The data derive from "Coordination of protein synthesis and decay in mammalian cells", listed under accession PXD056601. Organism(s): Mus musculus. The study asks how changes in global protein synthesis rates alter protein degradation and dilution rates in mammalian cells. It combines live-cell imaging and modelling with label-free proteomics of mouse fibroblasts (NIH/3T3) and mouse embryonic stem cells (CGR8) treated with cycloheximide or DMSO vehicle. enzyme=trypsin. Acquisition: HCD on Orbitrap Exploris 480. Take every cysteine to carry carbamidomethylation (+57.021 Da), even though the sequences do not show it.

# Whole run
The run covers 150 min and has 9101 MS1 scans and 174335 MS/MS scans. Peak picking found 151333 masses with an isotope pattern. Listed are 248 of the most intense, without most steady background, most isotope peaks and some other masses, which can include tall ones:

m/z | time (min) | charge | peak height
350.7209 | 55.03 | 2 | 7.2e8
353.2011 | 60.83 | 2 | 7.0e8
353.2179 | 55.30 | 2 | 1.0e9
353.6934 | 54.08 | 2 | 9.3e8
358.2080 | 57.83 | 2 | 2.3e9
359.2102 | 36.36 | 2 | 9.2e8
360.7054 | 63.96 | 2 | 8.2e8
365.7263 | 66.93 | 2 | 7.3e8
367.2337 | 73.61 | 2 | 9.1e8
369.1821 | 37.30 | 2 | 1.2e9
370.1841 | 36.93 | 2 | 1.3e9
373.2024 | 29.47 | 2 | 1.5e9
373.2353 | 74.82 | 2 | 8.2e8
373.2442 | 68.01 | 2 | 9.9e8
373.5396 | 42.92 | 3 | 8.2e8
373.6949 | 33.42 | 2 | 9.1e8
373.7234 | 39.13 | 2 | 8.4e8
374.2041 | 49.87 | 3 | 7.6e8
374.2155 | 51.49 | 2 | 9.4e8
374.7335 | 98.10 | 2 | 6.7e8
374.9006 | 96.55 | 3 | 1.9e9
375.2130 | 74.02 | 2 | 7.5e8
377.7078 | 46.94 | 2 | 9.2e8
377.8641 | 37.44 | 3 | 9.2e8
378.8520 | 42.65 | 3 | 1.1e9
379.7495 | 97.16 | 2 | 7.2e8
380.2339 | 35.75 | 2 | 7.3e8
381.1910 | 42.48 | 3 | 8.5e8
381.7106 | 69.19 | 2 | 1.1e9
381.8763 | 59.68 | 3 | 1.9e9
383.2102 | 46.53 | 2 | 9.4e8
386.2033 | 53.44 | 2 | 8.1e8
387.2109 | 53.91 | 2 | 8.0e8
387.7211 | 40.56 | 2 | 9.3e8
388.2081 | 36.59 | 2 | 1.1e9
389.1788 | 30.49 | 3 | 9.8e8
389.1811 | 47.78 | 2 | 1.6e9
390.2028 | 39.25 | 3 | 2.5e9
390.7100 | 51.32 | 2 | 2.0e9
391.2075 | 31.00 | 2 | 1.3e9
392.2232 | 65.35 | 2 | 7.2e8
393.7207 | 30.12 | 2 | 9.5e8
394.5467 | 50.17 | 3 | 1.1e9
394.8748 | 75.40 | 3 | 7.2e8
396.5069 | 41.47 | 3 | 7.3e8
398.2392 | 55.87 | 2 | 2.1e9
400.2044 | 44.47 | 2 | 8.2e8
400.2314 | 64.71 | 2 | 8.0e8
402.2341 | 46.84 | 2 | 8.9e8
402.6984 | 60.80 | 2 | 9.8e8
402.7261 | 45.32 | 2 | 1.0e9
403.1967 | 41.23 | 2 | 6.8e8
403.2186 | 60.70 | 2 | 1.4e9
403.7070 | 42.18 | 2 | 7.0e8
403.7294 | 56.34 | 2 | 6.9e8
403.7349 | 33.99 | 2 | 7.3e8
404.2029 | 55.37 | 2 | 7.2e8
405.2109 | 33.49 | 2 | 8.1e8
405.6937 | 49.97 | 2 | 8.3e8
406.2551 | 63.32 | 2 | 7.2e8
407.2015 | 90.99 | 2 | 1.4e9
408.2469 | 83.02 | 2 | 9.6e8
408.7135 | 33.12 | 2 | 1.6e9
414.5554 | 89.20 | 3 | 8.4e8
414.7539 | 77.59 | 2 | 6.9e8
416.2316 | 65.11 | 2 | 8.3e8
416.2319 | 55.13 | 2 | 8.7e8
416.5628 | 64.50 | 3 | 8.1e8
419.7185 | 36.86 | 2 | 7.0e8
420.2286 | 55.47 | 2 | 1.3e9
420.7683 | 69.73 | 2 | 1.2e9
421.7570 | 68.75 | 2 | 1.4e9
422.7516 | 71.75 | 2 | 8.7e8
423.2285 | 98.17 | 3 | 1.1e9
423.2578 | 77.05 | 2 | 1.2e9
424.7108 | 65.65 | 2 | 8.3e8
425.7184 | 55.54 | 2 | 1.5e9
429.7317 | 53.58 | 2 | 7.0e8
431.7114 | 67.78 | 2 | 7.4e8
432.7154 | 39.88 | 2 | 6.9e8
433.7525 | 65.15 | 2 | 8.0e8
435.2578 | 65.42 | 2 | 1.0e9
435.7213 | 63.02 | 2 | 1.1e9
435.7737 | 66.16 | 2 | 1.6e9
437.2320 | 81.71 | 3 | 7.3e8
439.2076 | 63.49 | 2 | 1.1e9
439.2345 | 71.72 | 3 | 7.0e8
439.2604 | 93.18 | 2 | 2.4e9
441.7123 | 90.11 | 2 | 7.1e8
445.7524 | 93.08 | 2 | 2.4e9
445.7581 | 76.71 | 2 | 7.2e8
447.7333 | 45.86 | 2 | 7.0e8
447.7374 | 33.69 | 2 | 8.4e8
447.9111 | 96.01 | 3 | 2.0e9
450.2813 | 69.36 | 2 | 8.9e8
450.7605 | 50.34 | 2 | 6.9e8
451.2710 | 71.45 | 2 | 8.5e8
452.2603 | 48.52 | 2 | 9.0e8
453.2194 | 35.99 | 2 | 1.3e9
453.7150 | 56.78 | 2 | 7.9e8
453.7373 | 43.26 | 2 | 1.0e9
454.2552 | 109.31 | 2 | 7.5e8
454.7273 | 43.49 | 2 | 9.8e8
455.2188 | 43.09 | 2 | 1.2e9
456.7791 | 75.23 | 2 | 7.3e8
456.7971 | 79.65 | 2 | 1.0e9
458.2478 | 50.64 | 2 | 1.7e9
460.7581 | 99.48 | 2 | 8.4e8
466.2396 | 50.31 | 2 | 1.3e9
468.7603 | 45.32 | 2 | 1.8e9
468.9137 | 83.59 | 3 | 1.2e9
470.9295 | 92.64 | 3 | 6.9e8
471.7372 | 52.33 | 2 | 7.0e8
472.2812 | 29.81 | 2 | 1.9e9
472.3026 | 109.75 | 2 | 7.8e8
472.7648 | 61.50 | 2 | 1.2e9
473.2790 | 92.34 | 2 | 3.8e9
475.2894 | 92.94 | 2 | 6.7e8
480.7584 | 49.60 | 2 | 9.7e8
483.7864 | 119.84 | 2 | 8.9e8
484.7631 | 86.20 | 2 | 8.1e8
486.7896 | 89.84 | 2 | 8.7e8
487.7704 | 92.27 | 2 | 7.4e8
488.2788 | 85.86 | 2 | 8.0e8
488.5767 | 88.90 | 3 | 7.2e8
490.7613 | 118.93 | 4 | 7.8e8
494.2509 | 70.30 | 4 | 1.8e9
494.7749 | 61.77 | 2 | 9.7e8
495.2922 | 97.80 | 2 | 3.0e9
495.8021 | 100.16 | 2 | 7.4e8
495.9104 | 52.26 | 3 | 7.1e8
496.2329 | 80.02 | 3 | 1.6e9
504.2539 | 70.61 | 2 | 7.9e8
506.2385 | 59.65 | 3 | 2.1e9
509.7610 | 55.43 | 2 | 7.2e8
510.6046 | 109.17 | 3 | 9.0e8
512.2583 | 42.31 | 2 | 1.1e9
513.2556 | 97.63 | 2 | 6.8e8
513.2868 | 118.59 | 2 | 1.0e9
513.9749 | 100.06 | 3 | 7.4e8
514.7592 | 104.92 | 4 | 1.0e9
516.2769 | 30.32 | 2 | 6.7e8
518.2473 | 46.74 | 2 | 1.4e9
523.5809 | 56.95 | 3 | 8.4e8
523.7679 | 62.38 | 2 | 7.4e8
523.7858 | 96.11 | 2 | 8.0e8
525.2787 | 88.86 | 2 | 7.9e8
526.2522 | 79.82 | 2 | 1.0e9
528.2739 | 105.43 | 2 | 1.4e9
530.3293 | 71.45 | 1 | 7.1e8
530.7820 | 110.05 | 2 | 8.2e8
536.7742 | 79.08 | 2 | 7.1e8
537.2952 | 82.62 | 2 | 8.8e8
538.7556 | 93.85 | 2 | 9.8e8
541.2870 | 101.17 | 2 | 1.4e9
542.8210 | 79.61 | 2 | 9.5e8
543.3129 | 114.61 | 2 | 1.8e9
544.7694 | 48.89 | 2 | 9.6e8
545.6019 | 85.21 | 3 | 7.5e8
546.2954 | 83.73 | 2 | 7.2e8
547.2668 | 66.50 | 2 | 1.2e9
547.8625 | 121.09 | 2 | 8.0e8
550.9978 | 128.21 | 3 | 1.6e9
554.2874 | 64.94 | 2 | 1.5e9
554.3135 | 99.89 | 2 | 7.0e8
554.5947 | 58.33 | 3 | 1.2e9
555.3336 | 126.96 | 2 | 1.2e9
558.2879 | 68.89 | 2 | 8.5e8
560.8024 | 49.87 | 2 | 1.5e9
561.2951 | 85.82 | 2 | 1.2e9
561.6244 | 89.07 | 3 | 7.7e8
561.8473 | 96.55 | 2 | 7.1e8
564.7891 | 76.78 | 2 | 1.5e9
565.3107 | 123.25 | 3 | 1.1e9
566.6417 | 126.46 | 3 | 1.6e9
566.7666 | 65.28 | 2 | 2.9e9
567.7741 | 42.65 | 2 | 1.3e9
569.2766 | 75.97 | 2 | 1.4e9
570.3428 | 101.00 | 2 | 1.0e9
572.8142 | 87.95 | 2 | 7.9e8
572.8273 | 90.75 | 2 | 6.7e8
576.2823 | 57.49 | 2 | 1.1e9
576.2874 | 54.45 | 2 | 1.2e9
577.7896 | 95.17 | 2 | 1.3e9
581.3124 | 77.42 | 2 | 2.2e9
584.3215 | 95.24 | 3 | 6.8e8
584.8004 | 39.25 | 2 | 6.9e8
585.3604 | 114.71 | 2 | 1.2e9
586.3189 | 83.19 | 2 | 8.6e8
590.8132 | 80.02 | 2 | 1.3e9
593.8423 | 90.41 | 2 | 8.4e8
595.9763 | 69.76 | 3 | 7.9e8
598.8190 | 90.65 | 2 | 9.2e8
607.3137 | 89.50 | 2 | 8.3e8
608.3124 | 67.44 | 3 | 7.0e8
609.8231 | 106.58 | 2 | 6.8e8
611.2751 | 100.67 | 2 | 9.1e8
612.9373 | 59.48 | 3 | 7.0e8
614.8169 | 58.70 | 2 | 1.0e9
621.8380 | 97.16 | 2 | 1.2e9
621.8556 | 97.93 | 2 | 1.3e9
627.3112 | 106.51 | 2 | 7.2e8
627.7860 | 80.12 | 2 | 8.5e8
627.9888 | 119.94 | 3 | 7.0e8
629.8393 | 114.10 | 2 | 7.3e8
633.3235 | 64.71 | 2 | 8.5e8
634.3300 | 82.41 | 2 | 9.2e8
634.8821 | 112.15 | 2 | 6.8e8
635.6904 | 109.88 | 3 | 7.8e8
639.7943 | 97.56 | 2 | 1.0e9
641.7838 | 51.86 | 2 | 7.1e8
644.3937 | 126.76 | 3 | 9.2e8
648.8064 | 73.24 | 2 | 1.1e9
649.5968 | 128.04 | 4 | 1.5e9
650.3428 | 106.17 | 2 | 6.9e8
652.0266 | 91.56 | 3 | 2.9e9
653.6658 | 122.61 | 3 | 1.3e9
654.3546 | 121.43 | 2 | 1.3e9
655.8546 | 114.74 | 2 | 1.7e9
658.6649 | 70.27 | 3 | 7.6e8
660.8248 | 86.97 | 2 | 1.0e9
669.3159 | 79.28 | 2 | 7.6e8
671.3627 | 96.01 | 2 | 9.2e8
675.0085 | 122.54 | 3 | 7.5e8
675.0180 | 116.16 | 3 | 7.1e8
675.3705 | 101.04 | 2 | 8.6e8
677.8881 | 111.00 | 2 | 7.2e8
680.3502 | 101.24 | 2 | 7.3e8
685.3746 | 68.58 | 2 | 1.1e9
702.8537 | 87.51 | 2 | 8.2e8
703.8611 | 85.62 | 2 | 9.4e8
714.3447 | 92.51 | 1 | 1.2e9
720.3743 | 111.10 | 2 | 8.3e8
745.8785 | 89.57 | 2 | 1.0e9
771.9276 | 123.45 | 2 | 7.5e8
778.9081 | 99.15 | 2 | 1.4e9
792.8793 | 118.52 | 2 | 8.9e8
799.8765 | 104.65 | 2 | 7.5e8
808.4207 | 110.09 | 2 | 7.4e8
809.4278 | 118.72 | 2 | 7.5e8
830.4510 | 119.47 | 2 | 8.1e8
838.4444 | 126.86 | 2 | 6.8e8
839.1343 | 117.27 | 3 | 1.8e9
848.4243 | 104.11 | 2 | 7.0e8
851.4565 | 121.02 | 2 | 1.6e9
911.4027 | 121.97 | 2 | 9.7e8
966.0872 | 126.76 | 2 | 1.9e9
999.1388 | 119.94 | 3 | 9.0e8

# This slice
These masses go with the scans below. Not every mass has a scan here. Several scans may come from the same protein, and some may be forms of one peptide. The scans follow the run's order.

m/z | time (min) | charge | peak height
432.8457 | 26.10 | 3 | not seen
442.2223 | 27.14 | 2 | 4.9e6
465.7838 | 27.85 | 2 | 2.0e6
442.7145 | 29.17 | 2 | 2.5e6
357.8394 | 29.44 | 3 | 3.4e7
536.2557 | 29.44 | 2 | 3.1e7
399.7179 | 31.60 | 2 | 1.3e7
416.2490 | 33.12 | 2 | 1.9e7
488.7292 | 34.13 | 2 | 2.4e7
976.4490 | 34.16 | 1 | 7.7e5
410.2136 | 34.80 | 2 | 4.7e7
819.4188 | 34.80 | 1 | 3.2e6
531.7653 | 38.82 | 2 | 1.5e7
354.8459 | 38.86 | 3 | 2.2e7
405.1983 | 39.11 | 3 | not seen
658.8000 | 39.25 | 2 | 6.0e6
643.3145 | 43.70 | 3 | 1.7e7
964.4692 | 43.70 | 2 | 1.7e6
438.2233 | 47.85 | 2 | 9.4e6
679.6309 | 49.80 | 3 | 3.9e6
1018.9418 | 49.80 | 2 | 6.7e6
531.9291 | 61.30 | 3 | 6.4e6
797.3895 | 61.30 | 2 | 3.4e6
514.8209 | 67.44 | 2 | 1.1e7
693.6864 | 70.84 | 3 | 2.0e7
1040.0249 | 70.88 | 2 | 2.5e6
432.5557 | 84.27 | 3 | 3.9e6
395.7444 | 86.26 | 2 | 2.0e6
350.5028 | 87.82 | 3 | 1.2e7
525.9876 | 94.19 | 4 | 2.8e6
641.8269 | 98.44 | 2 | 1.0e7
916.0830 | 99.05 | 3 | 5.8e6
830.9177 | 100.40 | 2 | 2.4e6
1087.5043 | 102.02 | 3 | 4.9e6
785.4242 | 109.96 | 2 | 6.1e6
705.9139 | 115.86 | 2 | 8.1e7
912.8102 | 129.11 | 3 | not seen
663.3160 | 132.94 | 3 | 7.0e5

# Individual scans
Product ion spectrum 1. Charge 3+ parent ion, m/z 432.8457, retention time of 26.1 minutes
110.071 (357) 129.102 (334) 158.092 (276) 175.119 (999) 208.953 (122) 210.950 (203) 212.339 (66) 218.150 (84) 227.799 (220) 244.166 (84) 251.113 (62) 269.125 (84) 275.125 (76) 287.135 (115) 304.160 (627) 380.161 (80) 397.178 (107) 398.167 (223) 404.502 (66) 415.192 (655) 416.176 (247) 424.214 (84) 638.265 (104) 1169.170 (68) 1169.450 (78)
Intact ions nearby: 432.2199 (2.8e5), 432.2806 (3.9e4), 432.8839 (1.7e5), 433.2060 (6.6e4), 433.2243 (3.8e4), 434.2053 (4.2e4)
Possible identities: unassigned

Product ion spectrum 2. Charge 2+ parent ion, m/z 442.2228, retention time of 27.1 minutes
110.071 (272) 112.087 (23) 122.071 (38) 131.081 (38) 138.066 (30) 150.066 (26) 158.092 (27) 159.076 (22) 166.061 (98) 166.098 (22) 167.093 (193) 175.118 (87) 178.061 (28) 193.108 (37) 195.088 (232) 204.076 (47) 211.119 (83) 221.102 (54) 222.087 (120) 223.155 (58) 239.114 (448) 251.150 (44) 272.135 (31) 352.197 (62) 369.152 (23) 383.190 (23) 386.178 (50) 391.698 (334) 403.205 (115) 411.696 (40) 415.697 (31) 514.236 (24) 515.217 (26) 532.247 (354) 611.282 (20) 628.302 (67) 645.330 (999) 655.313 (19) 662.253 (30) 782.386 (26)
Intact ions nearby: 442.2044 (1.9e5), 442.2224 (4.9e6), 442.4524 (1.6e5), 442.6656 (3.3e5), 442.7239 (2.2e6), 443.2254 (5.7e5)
Possible identities:
1. THLENNR	99%
Protein: 26S proteasome non-ATPase regulatory subunit 2 (Psmd2, Q8VDM4)
Marked peaks:
110.071: immonium H
112.087: immonium R-NH3
158.092: y1-NH3
175.118: y1
211.119: a2
221.102: b2-H2O
223.155: int. HL-CO
239.114: b2
251.150: int. HL
272.135: y2-NH3
352.197: b3
386.178: y3-NH3
391.698: y6++
403.205: y3
514.236: y4-H2O
515.217: y4-NH3
532.247: y4
628.302: y5-NH3
645.330: y5
782.386: y6

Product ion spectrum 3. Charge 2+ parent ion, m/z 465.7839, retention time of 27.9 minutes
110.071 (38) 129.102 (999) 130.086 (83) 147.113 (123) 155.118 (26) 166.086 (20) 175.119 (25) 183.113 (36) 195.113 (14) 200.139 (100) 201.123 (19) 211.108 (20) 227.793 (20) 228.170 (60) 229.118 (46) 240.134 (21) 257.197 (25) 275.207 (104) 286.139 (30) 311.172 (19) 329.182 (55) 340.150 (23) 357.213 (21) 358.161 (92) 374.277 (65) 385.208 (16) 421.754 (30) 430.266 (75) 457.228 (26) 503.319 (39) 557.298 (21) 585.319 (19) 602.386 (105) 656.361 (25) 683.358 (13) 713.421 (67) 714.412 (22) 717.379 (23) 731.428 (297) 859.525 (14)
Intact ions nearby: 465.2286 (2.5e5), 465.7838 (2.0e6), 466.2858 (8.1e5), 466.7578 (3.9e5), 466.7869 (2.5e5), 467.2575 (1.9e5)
Possible identities:
1. AKEVEVKK	99%
Protein: Leucine-rich repeat flightless-interacting protein 1 (Lrrfip1, Q3UZ39)
Marked peaks:
129.102: y1-H2O
130.086: y1-NH3
147.113: y1
183.113: b2-NH3
200.139: b2
201.123: int. EV-CO
211.108: int. EV-H2O
228.170: int. VK
229.118: int. EV
257.197: y2-H2O
275.207: y2
311.172: b3-H2O
329.182: b3
340.150: int. EVE-H2O
357.213: y6-H2O++
358.161: int. EVE
374.277: y3
421.754: y7-NH3++
430.266: y7++
457.228: int. EVEV
503.319: y4
557.298: b5
602.386: y5
656.361: b6
713.421: y6-H2O
731.428: y6
859.525: y7

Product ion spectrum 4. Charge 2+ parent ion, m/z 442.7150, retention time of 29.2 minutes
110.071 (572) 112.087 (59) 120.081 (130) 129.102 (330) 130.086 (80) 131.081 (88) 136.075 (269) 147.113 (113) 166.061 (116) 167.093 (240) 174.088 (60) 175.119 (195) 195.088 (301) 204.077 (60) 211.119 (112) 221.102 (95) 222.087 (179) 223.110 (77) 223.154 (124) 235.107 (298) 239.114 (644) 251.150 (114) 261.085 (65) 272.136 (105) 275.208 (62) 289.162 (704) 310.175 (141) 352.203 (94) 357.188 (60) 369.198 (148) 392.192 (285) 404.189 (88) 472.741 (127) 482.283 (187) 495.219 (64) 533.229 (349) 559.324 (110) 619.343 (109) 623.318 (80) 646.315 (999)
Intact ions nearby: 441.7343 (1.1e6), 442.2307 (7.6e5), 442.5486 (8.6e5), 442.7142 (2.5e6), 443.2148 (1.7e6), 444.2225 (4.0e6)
Compared with scan 2, this peptide measures about 0.98 Da heavier. Shared peaks include scan 2's b2 and y1. Shifted by that mass, divided by the ion's charge: that scan's y3 to 404.189, y4 to 533.229, y5 to 646.315, y6++ to 392.192.
Possible identities:
1. THLEN(+0.98)NR	99%
Protein: 26S proteasome non-ATPase regulatory subunit 2 (Psmd2, Q8VDM4)
Marked peaks:
110.071: immonium H
112.087: immonium R-NH3
175.119: y1
211.119: a2
221.102: b2-H2O
223.154: int. HL-CO
239.114: b2
251.150: int. HL
272.136: y2-NH3
289.162: y2
392.192: y6++
404.189: y3
495.219: int. HLEN(+0.98)
533.229: y4
646.315: y5

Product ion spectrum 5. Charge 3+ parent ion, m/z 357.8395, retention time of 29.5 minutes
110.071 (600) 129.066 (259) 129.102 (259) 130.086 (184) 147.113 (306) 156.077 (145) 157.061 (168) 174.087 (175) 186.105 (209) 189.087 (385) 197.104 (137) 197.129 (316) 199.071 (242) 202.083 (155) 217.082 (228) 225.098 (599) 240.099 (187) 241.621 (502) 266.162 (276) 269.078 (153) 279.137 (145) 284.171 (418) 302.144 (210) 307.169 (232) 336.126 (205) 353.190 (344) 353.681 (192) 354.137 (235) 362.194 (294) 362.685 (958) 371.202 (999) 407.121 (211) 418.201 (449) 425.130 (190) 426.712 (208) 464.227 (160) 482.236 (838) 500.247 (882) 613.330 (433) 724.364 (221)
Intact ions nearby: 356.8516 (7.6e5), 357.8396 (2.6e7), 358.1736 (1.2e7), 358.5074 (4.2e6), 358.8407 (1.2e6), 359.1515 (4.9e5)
Possible identities:
1. NSEQIESHK	99%
Protein: Leucine-rich repeat flightless-interacting protein 1 (Lrrfip1, Q3UZ39)
Marked peaks:
110.071: immonium H
129.102: y1-H2O
130.086: y1-NH3
147.113: y1
174.087: a2
186.105: y3++
189.087: int. SE-CO
197.104: int. SH-CO
199.071: int. SE-H2O
202.083: b2
217.082: int. SE
225.098: int. SH
241.621: y4-H2O++
266.162: y2-H2O
284.171: y2
307.169: y5++
353.190: y3-H2O
362.194: y6-H2O++
362.685: y6-NH3++
371.202: y3
426.712: y7-H2O++
482.236: y4-H2O
500.247: y4
613.330: y5
724.364: y6-NH3

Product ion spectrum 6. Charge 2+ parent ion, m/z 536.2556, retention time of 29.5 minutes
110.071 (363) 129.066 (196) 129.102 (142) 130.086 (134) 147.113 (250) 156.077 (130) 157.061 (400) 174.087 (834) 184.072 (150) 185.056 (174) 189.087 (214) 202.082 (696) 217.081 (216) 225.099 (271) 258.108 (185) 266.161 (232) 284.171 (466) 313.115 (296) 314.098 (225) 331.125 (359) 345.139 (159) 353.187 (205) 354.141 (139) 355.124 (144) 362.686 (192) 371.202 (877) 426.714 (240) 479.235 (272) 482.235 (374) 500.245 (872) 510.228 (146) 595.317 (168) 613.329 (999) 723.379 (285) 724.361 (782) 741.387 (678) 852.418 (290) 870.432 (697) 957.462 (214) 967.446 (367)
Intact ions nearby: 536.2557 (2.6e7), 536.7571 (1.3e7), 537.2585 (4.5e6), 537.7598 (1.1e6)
Same neutral mass as scan 5, at another charge and at about the same time. Shared peaks include that scan's b2, y1, y2, y3, y4 and y5.
Possible identities:
1. NSEQIESHK	99%
Protein: Leucine-rich repeat flightless-interacting protein 1 (Lrrfip1, Q3UZ39)
Marked peaks:
110.071: immonium H
129.102: y1-H2O
130.086: y1-NH3
147.113: y1
174.087: a2
184.072: b2-H2O
185.056: b2-NH3
189.087: int. SE-CO
202.082: b2
217.081: int. SE
225.099: int. SH
258.108: int. EQ
266.161: y2-H2O
284.171: y2
313.115: b3-H2O
314.098: b3-NH3
331.125: b3
345.139: int. SEQ
354.141: int. ESH
362.686: y6-NH3++
371.202: y3
426.714: y7-H2O++
479.235: y8++
482.235: y4-H2O
500.245: y4
595.317: y5-H2O
613.329: y5
723.379: y6-H2O
724.361: y6-NH3
741.387: y6
852.418: y7-H2O
870.432: y7
957.462: y8

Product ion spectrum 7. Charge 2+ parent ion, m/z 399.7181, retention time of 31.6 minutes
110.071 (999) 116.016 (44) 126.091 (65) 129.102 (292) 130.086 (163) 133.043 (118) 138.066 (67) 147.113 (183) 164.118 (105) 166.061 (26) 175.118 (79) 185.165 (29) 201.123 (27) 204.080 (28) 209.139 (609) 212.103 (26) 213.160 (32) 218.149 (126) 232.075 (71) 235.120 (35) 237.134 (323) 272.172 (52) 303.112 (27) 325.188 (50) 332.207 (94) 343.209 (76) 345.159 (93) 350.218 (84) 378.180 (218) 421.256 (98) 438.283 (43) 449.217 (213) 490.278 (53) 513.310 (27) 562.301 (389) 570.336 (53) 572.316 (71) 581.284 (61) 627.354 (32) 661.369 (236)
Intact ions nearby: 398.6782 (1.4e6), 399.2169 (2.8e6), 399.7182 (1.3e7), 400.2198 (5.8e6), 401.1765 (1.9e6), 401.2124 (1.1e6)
Possible identities:
1. HVIACAK	99%
Protein: DNA mismatch repair protein Msh2 (Msh2, P43247)
Marked peaks:
110.071: immonium H
129.102: y1-H2O
130.086: y1-NH3
133.043: immonium C(cam)
147.113: y1
185.165: int. VI-CO
201.123: y2-NH3
204.080: int. AC-CO
209.139: a2
213.160: int. VI
218.149: y2
232.075: int. AC
237.134: b2
303.112: int. ACA
332.207: b3-H2O
345.159: int. IAC
350.218: b3
378.180: y3
421.256: b4
449.217: y4
562.301: y5
581.284: b5
661.369: y6

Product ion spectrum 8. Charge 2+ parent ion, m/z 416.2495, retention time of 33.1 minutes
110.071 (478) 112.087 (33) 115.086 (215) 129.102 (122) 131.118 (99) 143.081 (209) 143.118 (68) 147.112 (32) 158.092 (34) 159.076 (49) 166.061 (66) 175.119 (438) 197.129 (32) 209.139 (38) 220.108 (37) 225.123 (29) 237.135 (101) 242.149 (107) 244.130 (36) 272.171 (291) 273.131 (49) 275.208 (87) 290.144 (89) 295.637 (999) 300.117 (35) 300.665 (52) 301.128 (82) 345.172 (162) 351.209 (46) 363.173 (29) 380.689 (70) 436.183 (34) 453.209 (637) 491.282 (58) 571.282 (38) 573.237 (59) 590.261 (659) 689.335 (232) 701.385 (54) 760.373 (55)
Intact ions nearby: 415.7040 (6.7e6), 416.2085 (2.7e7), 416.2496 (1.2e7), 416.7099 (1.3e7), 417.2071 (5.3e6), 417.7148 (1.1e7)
Possible identities:
1. LQVTDKK	90%
Protein: Leucine-rich repeat flightless-interacting protein 1 (Lrrfip1, Q3UZ39)
Marked peaks:
129.102: y1-H2O
147.112: y1
225.123: b2-NH3
242.149: b2
275.208: y2
491.282: y4
701.385: y6-NH3

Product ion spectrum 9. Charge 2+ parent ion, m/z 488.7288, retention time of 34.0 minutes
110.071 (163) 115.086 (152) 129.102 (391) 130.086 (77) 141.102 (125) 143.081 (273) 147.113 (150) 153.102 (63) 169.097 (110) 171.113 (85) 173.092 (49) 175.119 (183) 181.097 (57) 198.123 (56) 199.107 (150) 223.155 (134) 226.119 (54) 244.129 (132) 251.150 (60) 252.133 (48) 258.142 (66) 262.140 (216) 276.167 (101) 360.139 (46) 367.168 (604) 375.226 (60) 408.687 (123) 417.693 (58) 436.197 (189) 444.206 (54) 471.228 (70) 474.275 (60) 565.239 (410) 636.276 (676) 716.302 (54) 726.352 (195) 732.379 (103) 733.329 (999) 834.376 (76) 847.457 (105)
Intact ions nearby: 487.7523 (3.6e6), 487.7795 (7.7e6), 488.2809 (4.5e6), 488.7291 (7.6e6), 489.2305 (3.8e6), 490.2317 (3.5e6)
Possible identities:
1. AATPAETCR	99%
Protein: Leucine-rich repeat flightless-interacting protein 1 (Lrrfip1, Q3UZ39)
Marked peaks:
115.086: a2
141.102: int. PA-CO
143.081: b2
169.097: int. PA
171.113: int. TP-CO
173.092: int. AT
175.119: y1
181.097: int. TP-H2O
199.107: int. TP
226.119: b3-H2O
244.129: b3
367.168: y6++
408.687: y7-H2O++
417.693: y7++
436.197: y3
444.206: y8-H2O++
565.239: y4
636.276: y5
716.302: y6-NH3
733.329: y6
834.376: y7

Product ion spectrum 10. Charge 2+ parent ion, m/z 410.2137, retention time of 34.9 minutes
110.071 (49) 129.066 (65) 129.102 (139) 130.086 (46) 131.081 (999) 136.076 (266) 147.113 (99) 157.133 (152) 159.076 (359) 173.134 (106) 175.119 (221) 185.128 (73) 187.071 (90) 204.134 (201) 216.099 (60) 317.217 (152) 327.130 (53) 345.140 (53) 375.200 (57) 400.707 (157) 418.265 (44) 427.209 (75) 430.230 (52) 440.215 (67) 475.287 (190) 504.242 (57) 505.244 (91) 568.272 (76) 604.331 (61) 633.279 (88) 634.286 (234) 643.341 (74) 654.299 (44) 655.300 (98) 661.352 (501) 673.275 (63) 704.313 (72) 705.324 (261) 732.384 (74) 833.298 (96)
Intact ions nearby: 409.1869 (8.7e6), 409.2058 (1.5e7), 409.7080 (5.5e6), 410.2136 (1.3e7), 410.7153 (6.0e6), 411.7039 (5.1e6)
Possible identities:
1. SAGEGTLGK	99%
Protein: Leucine-rich repeat flightless-interacting protein 1 (Lrrfip1, Q3UZ39)
Marked peaks:
129.066: int. AG
129.102: y1-H2O
130.086: y1-NH3
131.081: a2
147.113: y1
159.076: b2
187.071: int. GE
204.134: y2
216.099: b3
317.217: y3
327.130: b4-H2O
345.140: b4
418.265: y4
475.287: y5
604.331: y6
643.341: y7-H2O
655.300: b8-H2O
661.352: y7
732.384: y8

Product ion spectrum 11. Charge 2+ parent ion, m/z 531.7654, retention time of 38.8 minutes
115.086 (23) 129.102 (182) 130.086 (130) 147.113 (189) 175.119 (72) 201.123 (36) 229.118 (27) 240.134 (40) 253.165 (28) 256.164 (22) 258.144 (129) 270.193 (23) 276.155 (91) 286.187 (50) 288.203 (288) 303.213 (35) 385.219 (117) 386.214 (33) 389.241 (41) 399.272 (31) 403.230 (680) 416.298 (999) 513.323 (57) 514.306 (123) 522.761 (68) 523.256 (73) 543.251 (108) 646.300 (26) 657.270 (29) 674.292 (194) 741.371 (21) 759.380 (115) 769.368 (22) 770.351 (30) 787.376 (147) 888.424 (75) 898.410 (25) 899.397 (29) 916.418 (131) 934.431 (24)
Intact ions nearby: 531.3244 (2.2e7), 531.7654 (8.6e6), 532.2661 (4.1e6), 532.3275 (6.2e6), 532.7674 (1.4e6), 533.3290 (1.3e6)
Possible identities:
1. QREEMLEK	99%
Protein: Leucine-rich repeat flightless-interacting protein 1 (Lrrfip1, Q3UZ39)
Marked peaks:
129.102: y1-H2O
130.086: y1-NH3
147.113: y1
258.144: y2-H2O
276.155: y2
386.214: a3
389.241: y3
522.761: prec-H2O++
523.256: prec-NH3++
543.251: b4
646.300: a5
657.270: b5-NH3
674.292: b5
759.380: a6
769.368: b6-H2O
770.351: b6-NH3
787.376: b6
888.424: a7
898.410: b7-H2O
899.397: b7-NH3
916.418: b7

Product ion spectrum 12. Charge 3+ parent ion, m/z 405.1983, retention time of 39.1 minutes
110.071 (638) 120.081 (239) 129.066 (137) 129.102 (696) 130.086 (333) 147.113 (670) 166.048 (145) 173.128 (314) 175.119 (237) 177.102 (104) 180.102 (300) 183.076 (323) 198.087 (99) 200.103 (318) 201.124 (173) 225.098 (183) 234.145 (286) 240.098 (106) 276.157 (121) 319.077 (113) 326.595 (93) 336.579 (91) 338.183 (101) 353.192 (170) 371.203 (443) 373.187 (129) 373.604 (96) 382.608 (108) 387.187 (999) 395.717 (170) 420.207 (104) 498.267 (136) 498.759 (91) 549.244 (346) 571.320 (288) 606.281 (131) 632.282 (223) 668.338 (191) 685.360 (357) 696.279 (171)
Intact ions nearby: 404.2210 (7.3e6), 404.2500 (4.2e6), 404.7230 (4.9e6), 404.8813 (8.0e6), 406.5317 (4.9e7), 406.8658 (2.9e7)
Possible identities:
1. EKSEASSEFAK with an M+1 precursor	45%
2. EKM(+15.99)VTSSEASK with an M+1 precursor	10%
Protein: Pre-mRNA-splicing factor ATP-dependent RNA helicase PRP16 (Dhx38, Q80X98), if the peptide is right
Marked peaks, taking the likeliest candidate:
120.081: immonium F
129.102: y1-H2O
130.086: y1-NH3
147.113: y1
201.124: y2-NH3
632.282: b6
668.338: y6

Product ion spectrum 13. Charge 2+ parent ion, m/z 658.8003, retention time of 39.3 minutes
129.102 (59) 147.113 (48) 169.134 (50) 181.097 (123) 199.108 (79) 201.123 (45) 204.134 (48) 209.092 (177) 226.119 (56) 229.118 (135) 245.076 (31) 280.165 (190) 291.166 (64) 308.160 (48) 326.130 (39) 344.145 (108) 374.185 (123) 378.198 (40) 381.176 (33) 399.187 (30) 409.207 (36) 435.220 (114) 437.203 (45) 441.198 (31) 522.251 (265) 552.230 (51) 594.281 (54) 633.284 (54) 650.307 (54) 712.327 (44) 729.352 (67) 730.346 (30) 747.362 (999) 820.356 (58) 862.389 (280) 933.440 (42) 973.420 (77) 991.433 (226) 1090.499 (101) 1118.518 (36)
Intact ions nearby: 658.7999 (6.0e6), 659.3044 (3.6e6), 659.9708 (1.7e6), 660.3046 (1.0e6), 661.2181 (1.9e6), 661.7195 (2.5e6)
Possible identities:
1. EPVEDPQSGSSGK	99%
Protein: Leucine-rich repeat flightless-interacting protein 1 (Lrrfip1, Q3UZ39)
Marked peaks:
129.102: y1-H2O
147.113: y1
199.108: a2
201.123: int. VE-CO
204.134: y2
209.092: b2-H2O
226.119: int. PQ
229.118: int. VE
245.076: int. ED
291.166: y3
308.160: b3-H2O
344.145: int. VED
374.185: y8++
378.198: y4
435.220: y5
437.203: b4-H2O
441.198: int. PVED
522.251: y6
552.230: b5-H2O
594.281: y12++
633.284: y7-NH3
650.307: y7
729.352: y8-H2O
747.362: y8
862.389: y9
973.420: y10-H2O
991.433: y10
1090.499: y11

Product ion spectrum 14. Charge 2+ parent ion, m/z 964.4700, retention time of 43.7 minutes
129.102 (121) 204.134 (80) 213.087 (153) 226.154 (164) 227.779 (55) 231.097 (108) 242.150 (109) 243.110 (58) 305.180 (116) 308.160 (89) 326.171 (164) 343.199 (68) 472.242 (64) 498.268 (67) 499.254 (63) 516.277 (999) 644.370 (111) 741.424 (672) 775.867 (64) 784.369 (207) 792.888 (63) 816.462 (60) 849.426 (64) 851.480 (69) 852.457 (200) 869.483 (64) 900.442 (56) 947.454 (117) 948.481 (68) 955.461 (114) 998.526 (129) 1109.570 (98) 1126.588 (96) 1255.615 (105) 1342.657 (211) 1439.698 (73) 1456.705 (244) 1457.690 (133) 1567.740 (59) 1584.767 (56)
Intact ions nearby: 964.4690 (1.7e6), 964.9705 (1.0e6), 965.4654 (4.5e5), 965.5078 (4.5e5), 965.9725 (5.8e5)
Possible identities:
1. ETLQNSEQEQPKPNTGK	99%
Protein: Leucine-rich repeat flightless-interacting protein 1 (Lrrfip1, Q3UZ39)
Marked peaks:
129.102: y1-H2O
204.134: y2
213.087: b2-H2O
226.154: int. PK
231.097: b2
242.150: int. LQ
243.110: int. QN
305.180: y3
326.171: b3-H2O
343.199: int. TLQ
472.242: b4
498.268: y5-H2O
499.254: y5-NH3
516.277: y5
644.370: y6
741.424: y7
784.369: y14-NH3++
792.888: y14++
849.426: y15++
851.480: y8-H2O
852.457: y8-NH3
869.483: y8
955.461: prec-H2O++
998.526: y9
1109.570: y10-NH3
1126.588: y10
1255.615: y11
1342.657: y12
1439.698: y13-NH3
1456.705: y13
1567.740: y14-NH3
1584.767: y14

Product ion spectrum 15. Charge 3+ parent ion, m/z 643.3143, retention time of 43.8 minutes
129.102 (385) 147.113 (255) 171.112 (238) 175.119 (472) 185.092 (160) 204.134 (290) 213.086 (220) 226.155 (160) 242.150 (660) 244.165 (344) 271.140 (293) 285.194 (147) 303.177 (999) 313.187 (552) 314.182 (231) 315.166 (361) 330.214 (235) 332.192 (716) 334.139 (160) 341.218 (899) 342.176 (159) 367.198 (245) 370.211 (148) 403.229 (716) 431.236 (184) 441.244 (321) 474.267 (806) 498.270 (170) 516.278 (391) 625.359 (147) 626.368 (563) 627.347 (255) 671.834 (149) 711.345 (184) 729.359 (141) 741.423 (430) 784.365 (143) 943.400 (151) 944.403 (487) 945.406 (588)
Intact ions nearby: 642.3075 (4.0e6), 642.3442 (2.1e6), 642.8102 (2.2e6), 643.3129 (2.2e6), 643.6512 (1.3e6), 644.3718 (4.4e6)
Same neutral mass as scan 14, at another charge and at about the same time. Shared peaks include that scan's y2, y5 and y7.
Possible identities:
1. ETLQNSEQEQPKPNTGK	90%
Protein: Leucine-rich repeat flightless-interacting protein 1 (Lrrfip1, Q3UZ39)
Marked peaks:
129.102: y1-H2O
147.113: y1
204.134: y2
213.086: b2-H2O
441.244: int. KPNT
498.270: y5-H2O
516.278: y5
626.368: y6-H2O
627.347: y6-NH3
671.834: y12++
741.423: y7
784.365: y14-NH3++

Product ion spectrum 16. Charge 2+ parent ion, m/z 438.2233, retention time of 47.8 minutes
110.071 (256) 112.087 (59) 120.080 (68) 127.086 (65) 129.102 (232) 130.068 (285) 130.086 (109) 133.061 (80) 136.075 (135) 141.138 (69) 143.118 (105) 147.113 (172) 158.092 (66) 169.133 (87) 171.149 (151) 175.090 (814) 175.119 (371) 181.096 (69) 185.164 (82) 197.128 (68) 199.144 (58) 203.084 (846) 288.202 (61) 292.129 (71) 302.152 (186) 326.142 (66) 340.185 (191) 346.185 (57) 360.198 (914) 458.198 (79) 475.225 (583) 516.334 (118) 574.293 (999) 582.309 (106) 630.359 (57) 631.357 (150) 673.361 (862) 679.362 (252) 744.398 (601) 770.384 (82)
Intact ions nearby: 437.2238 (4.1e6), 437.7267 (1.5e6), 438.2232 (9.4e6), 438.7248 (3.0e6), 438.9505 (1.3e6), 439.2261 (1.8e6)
Possible identities:
1. MAVVDGQR	99%
Protein: DNA mismatch repair protein Msh2 (Msh2, P43247)
Marked peaks:
112.087: immonium R-NH3
158.092: y1-NH3
171.149: int. VV-CO
175.090: a2
175.119: y1
199.144: int. VV
203.084: b2
302.152: b3
360.198: y3
458.198: y4-NH3
475.225: y4
574.293: y5
673.361: y6
744.398: y7

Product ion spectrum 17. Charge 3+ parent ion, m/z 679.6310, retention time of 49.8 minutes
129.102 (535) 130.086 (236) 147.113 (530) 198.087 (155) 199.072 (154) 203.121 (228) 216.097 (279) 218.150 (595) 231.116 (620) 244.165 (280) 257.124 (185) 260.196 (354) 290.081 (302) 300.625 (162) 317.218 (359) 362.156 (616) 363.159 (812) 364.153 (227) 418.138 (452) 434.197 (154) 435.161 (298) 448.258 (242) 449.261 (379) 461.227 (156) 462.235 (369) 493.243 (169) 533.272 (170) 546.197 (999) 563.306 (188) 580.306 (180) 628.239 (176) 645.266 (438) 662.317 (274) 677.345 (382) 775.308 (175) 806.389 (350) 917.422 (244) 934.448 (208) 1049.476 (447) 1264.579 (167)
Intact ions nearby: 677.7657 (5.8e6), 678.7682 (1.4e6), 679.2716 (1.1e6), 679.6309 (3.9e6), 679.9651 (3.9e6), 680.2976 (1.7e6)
Possible identities:
1. CEQQVQSQDQENTSDLK	99%
Protein: Leucine-rich repeat flightless-interacting protein 1 (Lrrfip1, Q3UZ39)
Marked peaks:
129.102: y1-H2O
130.086: y1-NH3
147.113: y1
198.087: int. QS-H2O
216.097: int. QS
257.124: int. QQ
260.196: y2
290.081: b2
418.138: b3
546.197: b4
563.306: y5
628.239: b5-NH3
645.266: b5
677.345: y6
806.389: y7
917.422: y8-NH3
934.448: y8
1049.476: y9

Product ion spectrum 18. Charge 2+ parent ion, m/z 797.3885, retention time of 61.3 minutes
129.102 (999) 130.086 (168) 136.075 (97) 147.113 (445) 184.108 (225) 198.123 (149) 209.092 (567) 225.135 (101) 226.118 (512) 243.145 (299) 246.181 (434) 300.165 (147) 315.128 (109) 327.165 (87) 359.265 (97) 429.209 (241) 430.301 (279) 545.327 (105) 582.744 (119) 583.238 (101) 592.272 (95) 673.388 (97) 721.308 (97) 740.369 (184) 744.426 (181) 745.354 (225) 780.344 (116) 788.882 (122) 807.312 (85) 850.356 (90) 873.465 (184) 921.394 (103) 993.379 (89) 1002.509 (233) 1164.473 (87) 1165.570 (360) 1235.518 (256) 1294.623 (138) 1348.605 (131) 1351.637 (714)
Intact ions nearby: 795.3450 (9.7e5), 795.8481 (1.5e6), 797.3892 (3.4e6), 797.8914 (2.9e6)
Possible identities:
1. NKGEYEEAQDAIVK	99%
Protein: DNA mismatch repair protein Msh2 (Msh2, P43247)
Marked peaks:
129.102: y1-H2O
130.086: y1-NH3
136.075: immonium Y
147.113: y1
225.135: b2-H2O
226.118: b2-NH3
243.145: b2
246.181: y2
300.165: b3
315.128: int. AQD
359.265: y3
429.209: b4
430.301: y4
545.327: y5
582.744: b10++
592.272: b5
673.388: y6
721.308: b6
740.369: y13++
744.426: y7
788.882: prec-NH3++
850.356: b7
873.465: y8
921.394: b8
1002.509: y9
1164.473: b10
1165.570: y10
1235.518: b11
1294.623: y11
1348.605: b12
1351.637: y12

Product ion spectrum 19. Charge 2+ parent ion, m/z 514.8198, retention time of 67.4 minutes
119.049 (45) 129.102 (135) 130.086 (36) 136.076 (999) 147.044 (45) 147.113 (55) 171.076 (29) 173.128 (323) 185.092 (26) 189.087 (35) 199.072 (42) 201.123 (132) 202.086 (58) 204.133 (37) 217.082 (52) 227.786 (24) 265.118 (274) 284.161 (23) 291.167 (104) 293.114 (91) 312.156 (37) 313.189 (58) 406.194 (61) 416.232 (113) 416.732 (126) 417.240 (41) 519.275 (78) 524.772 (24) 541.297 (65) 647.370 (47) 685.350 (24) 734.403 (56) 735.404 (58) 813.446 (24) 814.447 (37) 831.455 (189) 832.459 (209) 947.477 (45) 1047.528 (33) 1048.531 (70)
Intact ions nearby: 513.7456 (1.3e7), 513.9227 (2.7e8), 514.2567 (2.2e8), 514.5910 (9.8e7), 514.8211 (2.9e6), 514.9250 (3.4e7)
Possible identities: not identified
A peptide near this m/z would explain some peaks: YESLTDPSKLDSGK (3+, m/z 513.92): y1 147.113, y2 204.133, y3 291.167, b2 293.114, y4 406.194, y5 519.275, y6 647.370, y7 734.403, y8 831.455, y10 1047.528

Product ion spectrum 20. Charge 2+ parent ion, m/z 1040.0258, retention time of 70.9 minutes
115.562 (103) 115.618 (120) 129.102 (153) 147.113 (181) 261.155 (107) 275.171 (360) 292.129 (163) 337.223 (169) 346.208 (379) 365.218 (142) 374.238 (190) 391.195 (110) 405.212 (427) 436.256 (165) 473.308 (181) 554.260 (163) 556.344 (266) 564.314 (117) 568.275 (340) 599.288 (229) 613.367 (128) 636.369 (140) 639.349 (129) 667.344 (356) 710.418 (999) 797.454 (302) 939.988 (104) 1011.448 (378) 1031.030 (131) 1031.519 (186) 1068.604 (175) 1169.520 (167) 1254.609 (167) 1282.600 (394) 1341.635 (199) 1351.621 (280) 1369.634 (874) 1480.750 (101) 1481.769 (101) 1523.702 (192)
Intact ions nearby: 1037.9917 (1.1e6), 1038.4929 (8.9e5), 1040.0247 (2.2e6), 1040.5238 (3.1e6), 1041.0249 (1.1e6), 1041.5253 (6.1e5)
Possible identities:
1. AENQRPAEDSALSPGPLAGAK	99%
Protein: Leucine-rich repeat flightless-interacting protein 1 (Lrrfip1, Q3UZ39)
Marked peaks:
129.102: y1-H2O
147.113: y1
275.171: y3
346.208: y4
365.218: int. PGPL
436.256: int. PGPLA
556.344: y6
599.288: b5
613.367: y7
710.418: y8
797.454: y9
939.988: y19++
1011.448: b9
1031.030: prec-H2O++
1031.519: prec-NH3++
1068.604: y12
1169.520: b11
1254.609: a12
1282.600: b12
1341.635: a13
1351.621: b13-H2O
1369.634: b13
1480.750: y16
1523.702: b15

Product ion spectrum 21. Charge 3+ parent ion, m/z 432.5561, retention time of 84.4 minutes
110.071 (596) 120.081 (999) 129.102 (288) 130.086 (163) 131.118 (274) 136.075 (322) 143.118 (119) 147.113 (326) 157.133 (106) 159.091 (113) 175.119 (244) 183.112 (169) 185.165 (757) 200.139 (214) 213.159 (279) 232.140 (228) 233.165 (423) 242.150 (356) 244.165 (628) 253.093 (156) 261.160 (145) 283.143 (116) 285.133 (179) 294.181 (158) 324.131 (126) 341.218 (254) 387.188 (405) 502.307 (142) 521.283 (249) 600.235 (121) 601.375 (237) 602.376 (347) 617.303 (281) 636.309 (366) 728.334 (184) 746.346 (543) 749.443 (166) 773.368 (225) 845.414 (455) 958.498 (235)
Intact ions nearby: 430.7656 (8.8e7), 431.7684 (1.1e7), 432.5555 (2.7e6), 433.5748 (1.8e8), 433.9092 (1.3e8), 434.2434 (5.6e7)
Possible identities:
1. VIYFHDAFQR	99%
Protein: Layilin (Layn, Q8C351)
Marked peaks:
110.071: immonium H
120.081: immonium F
136.075: immonium Y
175.119: y1
185.165: a2
213.159: b2
324.131: int. HDA
387.188: y6++
521.283: y4
636.309: y5
773.368: y6

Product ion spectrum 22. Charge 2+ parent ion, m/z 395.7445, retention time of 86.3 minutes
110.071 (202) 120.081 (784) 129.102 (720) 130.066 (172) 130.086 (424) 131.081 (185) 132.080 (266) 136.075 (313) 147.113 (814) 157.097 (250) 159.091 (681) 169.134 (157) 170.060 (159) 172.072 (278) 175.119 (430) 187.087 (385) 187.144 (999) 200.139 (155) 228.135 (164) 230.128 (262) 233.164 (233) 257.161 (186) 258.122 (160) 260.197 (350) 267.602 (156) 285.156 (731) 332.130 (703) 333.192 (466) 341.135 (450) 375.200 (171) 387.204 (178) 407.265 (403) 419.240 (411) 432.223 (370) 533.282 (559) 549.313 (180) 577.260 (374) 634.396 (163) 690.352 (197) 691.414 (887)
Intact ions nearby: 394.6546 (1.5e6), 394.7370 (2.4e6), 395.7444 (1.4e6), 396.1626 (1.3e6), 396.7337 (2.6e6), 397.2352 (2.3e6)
Possible identities:
1. GNFLVLK	45%
2. GVQFVIK	15%
Protein: Zinc phosphodiesterase ELAC protein 2 (Elac2, Q80Y81), if the peptide is right
Marked peaks, taking the likeliest candidate:
120.081: immonium F
129.102: y1-H2O
130.086: y1-NH3
147.113: y1
172.072: b2
260.197: y2
432.223: b4

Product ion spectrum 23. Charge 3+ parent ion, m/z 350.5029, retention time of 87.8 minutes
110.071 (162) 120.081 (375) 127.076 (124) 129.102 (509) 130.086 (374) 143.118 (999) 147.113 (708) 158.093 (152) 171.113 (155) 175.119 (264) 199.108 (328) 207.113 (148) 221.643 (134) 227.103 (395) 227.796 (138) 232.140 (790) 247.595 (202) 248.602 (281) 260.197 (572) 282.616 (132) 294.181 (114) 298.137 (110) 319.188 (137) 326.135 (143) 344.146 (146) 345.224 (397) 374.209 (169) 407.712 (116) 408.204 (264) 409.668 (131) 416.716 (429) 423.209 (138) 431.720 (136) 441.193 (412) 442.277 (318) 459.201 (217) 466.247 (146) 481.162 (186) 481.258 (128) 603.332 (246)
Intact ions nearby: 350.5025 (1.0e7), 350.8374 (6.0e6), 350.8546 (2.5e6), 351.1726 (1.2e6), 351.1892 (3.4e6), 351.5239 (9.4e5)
Possible identities: unidentified

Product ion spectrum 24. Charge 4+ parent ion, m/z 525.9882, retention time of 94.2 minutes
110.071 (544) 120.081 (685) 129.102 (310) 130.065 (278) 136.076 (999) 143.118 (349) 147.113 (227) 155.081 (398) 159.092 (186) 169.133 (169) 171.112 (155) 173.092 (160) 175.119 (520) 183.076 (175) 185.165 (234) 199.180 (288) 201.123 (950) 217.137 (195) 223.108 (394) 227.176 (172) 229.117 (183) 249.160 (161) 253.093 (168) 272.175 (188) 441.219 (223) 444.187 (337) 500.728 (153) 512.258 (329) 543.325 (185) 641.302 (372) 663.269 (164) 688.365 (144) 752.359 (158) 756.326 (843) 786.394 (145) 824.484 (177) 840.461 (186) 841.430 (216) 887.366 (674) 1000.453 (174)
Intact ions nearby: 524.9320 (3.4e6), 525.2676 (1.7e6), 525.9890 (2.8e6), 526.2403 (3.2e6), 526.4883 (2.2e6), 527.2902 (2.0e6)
Possible identities:
1. EADLDHYSAVIMDEAHER	90%
Protein: Pre-mRNA-splicing factor ATP-dependent RNA helicase PRP16 (Dhx38, Q80X98)
Marked peaks:
110.071: immonium H
136.076: immonium Y
143.118: int. AV-CO
171.112: int. AV
173.092: a2
175.119: y1
183.076: b2-H2O
201.123: int. DL-CO
229.117: int. DL
253.093: int. DH
441.219: y3
444.187: y7++
500.728: y8++
512.258: y4
641.302: y5
663.269: b6-H2O
756.326: y6
887.366: y7
1000.453: y8

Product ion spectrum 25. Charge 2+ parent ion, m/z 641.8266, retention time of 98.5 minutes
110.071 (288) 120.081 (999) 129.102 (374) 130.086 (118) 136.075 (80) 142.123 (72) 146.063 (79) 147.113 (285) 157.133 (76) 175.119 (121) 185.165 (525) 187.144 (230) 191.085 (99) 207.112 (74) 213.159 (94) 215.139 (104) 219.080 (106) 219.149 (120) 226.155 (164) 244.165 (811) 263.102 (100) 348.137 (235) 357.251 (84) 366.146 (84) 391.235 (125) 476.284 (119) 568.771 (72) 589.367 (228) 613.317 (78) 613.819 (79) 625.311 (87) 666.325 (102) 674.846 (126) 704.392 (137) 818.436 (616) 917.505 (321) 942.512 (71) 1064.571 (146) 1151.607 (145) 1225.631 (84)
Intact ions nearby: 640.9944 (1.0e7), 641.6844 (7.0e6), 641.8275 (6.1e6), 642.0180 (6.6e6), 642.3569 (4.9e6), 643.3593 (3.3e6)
Possible identities:
1. MSFVNDLTVTR	99%
Protein: Adipocyte plasma membrane-associated protein (Apmap, Q9D7N9)
Marked peaks:
120.081: immonium F
175.119: y1
187.144: int. LT-CO
191.085: a2
215.139: int. LT
219.080: b2
348.137: b3-H2O
366.146: b3
476.284: y4
589.367: y5
704.392: y6
818.436: y7
917.505: y8
1064.571: y9
1151.607: y10

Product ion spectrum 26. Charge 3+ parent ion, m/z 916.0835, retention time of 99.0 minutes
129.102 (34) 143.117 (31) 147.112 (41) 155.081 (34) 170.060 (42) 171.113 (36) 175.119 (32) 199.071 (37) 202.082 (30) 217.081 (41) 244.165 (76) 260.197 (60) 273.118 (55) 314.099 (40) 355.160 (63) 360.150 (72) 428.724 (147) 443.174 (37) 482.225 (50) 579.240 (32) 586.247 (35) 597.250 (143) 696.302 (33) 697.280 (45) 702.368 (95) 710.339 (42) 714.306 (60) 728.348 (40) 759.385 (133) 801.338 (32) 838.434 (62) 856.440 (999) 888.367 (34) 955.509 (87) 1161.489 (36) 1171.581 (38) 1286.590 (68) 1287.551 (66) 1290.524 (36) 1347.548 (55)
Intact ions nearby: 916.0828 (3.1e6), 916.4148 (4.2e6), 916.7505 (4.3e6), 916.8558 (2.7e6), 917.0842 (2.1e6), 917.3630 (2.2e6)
Possible identities:
1. ASNSPEQSSCLEGLDSEVPGPTEDLK	99%
Protein: Leucine-rich repeat flightless-interacting protein 1 (Lrrfip1, Q3UZ39)
Marked peaks:
129.102: y1-H2O
143.117: int. GL-CO
147.112: y1
155.081: int. PG
171.113: int. GL
199.071: int. SE-H2O
202.082: int. SN
217.081: int. SE
260.197: y2
273.118: b3
355.160: int. PEQ
360.150: b4
428.724: y8++
443.174: int. PTED
482.225: int. PGPTE
586.247: b6
597.250: int. PGPTED
696.302: b7-H2O
697.280: b7-NH3
702.368: y6
714.306: b7
759.385: y7
801.338: b8
838.434: y8-H2O
856.440: y8
888.367: b9
955.509: y9
1161.489: b11
1171.581: y11
1290.524: b12
1347.548: b13

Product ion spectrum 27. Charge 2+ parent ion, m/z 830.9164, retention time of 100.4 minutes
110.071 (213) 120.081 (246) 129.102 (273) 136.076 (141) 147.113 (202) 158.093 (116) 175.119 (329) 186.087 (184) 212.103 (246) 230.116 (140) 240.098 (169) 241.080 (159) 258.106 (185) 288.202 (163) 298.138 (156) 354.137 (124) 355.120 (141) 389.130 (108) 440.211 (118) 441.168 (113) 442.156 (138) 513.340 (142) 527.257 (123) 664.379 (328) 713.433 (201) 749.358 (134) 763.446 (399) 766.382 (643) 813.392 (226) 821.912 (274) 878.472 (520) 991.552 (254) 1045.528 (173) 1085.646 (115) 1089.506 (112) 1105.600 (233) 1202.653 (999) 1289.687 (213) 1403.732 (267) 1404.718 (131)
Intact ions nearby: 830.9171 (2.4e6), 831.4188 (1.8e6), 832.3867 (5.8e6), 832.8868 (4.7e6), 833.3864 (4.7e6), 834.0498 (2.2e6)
Possible identities:
1. QENSPNLDVYNVIR	99%
Protein: Layilin (Layn, Q8C351)
Marked peaks:
136.076: immonium Y
158.093: y1-NH3
175.119: y1
212.103: int. PN
230.116: a2
240.098: b2-H2O
241.080: b2-NH3
258.106: b2
288.202: y2
354.137: b3-H2O
355.120: b3-NH3
440.211: int. PNLD
441.168: b4-H2O
442.156: b4-NH3
664.379: y5
763.446: y6
821.912: prec-H2O++
878.472: y7
991.552: y8
1105.600: y9
1202.653: y10
1289.687: y11
1403.732: y12

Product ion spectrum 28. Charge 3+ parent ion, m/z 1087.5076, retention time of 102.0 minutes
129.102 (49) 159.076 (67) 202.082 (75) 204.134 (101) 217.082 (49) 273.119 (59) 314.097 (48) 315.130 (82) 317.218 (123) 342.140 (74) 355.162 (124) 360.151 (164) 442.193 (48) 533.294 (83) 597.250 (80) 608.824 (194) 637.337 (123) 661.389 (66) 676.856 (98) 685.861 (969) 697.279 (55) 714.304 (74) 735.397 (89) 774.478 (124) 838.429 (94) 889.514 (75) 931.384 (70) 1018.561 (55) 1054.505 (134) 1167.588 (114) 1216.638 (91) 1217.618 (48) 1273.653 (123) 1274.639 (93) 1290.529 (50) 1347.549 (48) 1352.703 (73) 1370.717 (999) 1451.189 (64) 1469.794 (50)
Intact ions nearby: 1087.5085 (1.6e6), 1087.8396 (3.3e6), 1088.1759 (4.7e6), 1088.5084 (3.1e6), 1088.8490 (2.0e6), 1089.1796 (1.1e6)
Against scan 26, the neutral mass is about 514.27 Da heavier. The peaks in common include scan 26's b3, b4, b7, b12 and b13. Moved by the same mass: scan 26's y1 to 661.389 (y6 here), y2 to 774.478 (y7 here), y6 to 1216.638 (y11 here), y7 to 1273.653 (y12 here), y8 to 1370.717 (y13 here).
Possible identities:
1. ASNSPEQSSCLEGLDSEVPGPTEDLKTDLGK	99%
Protein: Leucine-rich repeat flightless-interacting protein 1 (Lrrfip1, Q3UZ39)
Marked peaks:
129.102: y1-H2O
159.076: b2
202.082: int. SN
204.134: y2
217.082: int. SE
273.119: b3
317.218: y3
342.140: b4-H2O
355.162: int. PEQ
360.151: b4
442.193: int. SPEQ
533.294: y5
597.250: int. PGPTED
608.824: y11++
637.337: y12++
661.389: y6
676.856: y13-H2O++
685.861: y13++
697.279: b7-NH3
714.304: b7
735.397: y14++
774.478: y7
1216.638: y11
1273.653: y12
1290.529: b12
1347.549: b13
1352.703: y13-H2O
1370.717: y13
1451.189: y27++
1469.794: y14

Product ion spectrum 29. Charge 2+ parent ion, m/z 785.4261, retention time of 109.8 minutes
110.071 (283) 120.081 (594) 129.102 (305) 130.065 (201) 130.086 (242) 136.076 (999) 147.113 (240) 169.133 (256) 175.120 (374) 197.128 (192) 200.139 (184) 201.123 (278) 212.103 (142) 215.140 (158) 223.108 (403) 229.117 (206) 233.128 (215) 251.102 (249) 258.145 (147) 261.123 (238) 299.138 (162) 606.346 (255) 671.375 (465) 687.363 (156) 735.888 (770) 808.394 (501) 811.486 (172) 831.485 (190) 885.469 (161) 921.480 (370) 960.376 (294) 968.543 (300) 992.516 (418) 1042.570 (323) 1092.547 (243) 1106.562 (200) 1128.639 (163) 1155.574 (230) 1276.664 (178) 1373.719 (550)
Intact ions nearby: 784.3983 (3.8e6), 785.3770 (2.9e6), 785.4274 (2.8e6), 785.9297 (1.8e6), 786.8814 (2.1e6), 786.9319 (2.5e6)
Possible identities:
1. LDPYLHSLELLEK	90%
Protein: Anaphase-promoting complex subunit 2 (Anapc2, Q8BZQ7)
Marked peaks:
110.071: immonium H
129.102: y1-H2O
130.086: y1-NH3
136.076: immonium Y
147.113: y1
201.123: a2
229.117: b2
258.145: y2-H2O
671.375: y11++
808.394: b7-H2O
831.485: y7
921.480: b8-H2O
968.543: y8

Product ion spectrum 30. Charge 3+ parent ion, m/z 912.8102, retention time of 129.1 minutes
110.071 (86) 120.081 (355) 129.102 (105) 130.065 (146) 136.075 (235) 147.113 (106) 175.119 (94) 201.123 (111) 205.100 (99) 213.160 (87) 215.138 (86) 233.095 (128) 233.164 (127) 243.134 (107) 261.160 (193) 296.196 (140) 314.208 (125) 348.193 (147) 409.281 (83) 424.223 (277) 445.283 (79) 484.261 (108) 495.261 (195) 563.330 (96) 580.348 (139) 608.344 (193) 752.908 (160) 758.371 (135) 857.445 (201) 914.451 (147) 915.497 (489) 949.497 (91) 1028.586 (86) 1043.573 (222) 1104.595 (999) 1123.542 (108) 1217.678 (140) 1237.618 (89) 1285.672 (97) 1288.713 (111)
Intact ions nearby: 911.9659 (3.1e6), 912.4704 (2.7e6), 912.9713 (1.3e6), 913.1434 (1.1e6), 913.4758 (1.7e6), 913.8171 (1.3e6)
Possible identities:
1. DLEQALAVFSGTPGGLHPALCSLNLR	60%
Protein: F-box/LRR-repeat protein 6 (Fbxl6, Q9QXW0), if the peptide is right
Marked peaks:
110.071: immonium H
120.081: immonium F
175.119: y1
201.123: a2
752.908: y14++
1043.573: y9

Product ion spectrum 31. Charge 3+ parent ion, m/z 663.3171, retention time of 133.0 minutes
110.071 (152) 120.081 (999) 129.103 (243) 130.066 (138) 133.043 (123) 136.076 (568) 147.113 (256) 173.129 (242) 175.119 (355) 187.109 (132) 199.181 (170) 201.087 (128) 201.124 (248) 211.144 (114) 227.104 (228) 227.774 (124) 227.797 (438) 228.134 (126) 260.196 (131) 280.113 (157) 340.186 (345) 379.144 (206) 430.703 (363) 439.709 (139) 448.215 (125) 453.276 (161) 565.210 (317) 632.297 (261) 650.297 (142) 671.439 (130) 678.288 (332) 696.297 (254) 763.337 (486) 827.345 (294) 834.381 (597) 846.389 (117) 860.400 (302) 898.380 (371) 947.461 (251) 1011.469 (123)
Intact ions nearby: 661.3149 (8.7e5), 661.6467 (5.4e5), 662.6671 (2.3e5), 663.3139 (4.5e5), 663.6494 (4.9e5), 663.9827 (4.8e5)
Possible identities:
1. CFAADIISVLAMTM(+15.99)SGER	98%
Protein: 26S proteasome non-ATPase regulatory subunit 2 (Psmd2, Q8VDM4)
Marked peaks:
120.081: immonium F
133.043: a1
175.119: y1
280.113: a2
379.144: b3
448.215: y4
565.210: b5
632.297: y6-CH4SO
650.297: a6
678.288: b6
696.297: y6
763.337: y7-CH4SO
827.345: y7
834.381: y8-CH4SO
860.400: b8-H2O
898.380: y8
947.461: y9-CH4SO
1011.469: y9

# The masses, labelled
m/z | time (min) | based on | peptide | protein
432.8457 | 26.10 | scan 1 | unassigned | -
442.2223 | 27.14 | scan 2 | THLENNR | Psmd2
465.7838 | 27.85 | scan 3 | AKEVEVKK | Lrrfip1
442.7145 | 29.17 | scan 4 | THLEN(+0.98)NR | Psmd2
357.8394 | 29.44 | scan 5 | NSEQIESHK | Lrrfip1
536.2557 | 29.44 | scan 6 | NSEQIESHK | Lrrfip1
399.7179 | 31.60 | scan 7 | HVIACAK | Msh2
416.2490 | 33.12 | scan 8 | LQVTDKK | Lrrfip1
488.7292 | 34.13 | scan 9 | AATPAETCR | Lrrfip1
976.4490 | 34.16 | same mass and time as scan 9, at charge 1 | AATPAETCR | Lrrfip1
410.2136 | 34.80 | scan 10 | SAGEGTLGK | Lrrfip1
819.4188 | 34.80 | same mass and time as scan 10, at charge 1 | SAGEGTLGK | Lrrfip1
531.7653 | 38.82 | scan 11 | QREEMLEK | Lrrfip1
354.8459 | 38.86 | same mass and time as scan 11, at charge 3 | QREEMLEK | Lrrfip1
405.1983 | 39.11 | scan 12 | EKSEASSEFAK with an M+1 precursor (only a guess) | Dhx38, if the peptide is right
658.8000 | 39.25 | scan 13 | EPVEDPQSGSSGK | Lrrfip1
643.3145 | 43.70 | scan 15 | ETLQNSEQEQPKPNTGK | Lrrfip1
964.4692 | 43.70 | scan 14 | ETLQNSEQEQPKPNTGK | Lrrfip1
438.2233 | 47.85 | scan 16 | MAVVDGQR | Msh2
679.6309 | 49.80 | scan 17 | CEQQVQSQDQENTSDLK | Lrrfip1
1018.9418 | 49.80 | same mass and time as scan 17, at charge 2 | CEQQVQSQDQENTSDLK | Lrrfip1
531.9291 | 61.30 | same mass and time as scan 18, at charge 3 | NKGEYEEAQDAIVK | Msh2
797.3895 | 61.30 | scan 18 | NKGEYEEAQDAIVK | Msh2
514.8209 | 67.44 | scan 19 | unassigned | -
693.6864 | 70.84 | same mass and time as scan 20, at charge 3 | AENQRPAEDSALSPGPLAGAK | Lrrfip1
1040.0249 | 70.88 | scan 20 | AENQRPAEDSALSPGPLAGAK | Lrrfip1
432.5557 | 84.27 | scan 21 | VIYFHDAFQR | Layn
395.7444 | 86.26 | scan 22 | GNFLVLK (only a guess) | Elac2, if the peptide is right
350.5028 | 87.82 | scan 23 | unassigned | -
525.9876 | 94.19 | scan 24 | EADLDHYSAVIMDEAHER | Dhx38
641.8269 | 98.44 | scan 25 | MSFVNDLTVTR | Apmap
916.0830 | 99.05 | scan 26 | ASNSPEQSSCLEGLDSEVPGPTEDLK | Lrrfip1
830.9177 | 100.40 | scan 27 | QENSPNLDVYNVIR | Layn
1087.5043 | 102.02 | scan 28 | ASNSPEQSSCLEGLDSEVPGPTEDLKTDLGK | Lrrfip1
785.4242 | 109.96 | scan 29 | LDPYLHSLELLEK | Anapc2
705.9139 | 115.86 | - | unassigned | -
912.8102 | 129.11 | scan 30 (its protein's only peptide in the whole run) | DLEQALAVFSGTPGGLHPALCSLNLR (uncertain) | Fbxl6, if the peptide is right (rests on one peptide)
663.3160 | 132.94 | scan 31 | CFAADIISVLAMTM(+15.99)SGER | Psmd2

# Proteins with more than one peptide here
- Scans 2, 4 and 31: 2 peptides of 26S proteasome non-ATPase regulatory subunit 2 (Psmd2, Q8VDM4). These scans cover residues 120-137 and 351-357 of its 908 residues.
- Scans 3, 5, 6, 8, 9, 10, 11, 13, 14, 15, 17, 20, 26 and 28: 12 peptides of Leucine-rich repeat flightless-interacting protein 1 (Lrrfip1, Q3UZ39). These scans cover residues 187-194, 234-250, 260-276, 290-336, 345-375, 564-572, 594-600 and 616-628 of its 729 residues.
- Scans 7, 16 and 18: 3 peptides of DNA mismatch repair protein Msh2 (Msh2, P43247). These scans cover residues 152-159, 566-579 and 839-845 of its 935 residues.
- Scans 21 and 27: 2 peptides of Layilin (Layn, Q8C351). These scans cover residues 52-61 and 283-296 of its 381 residues.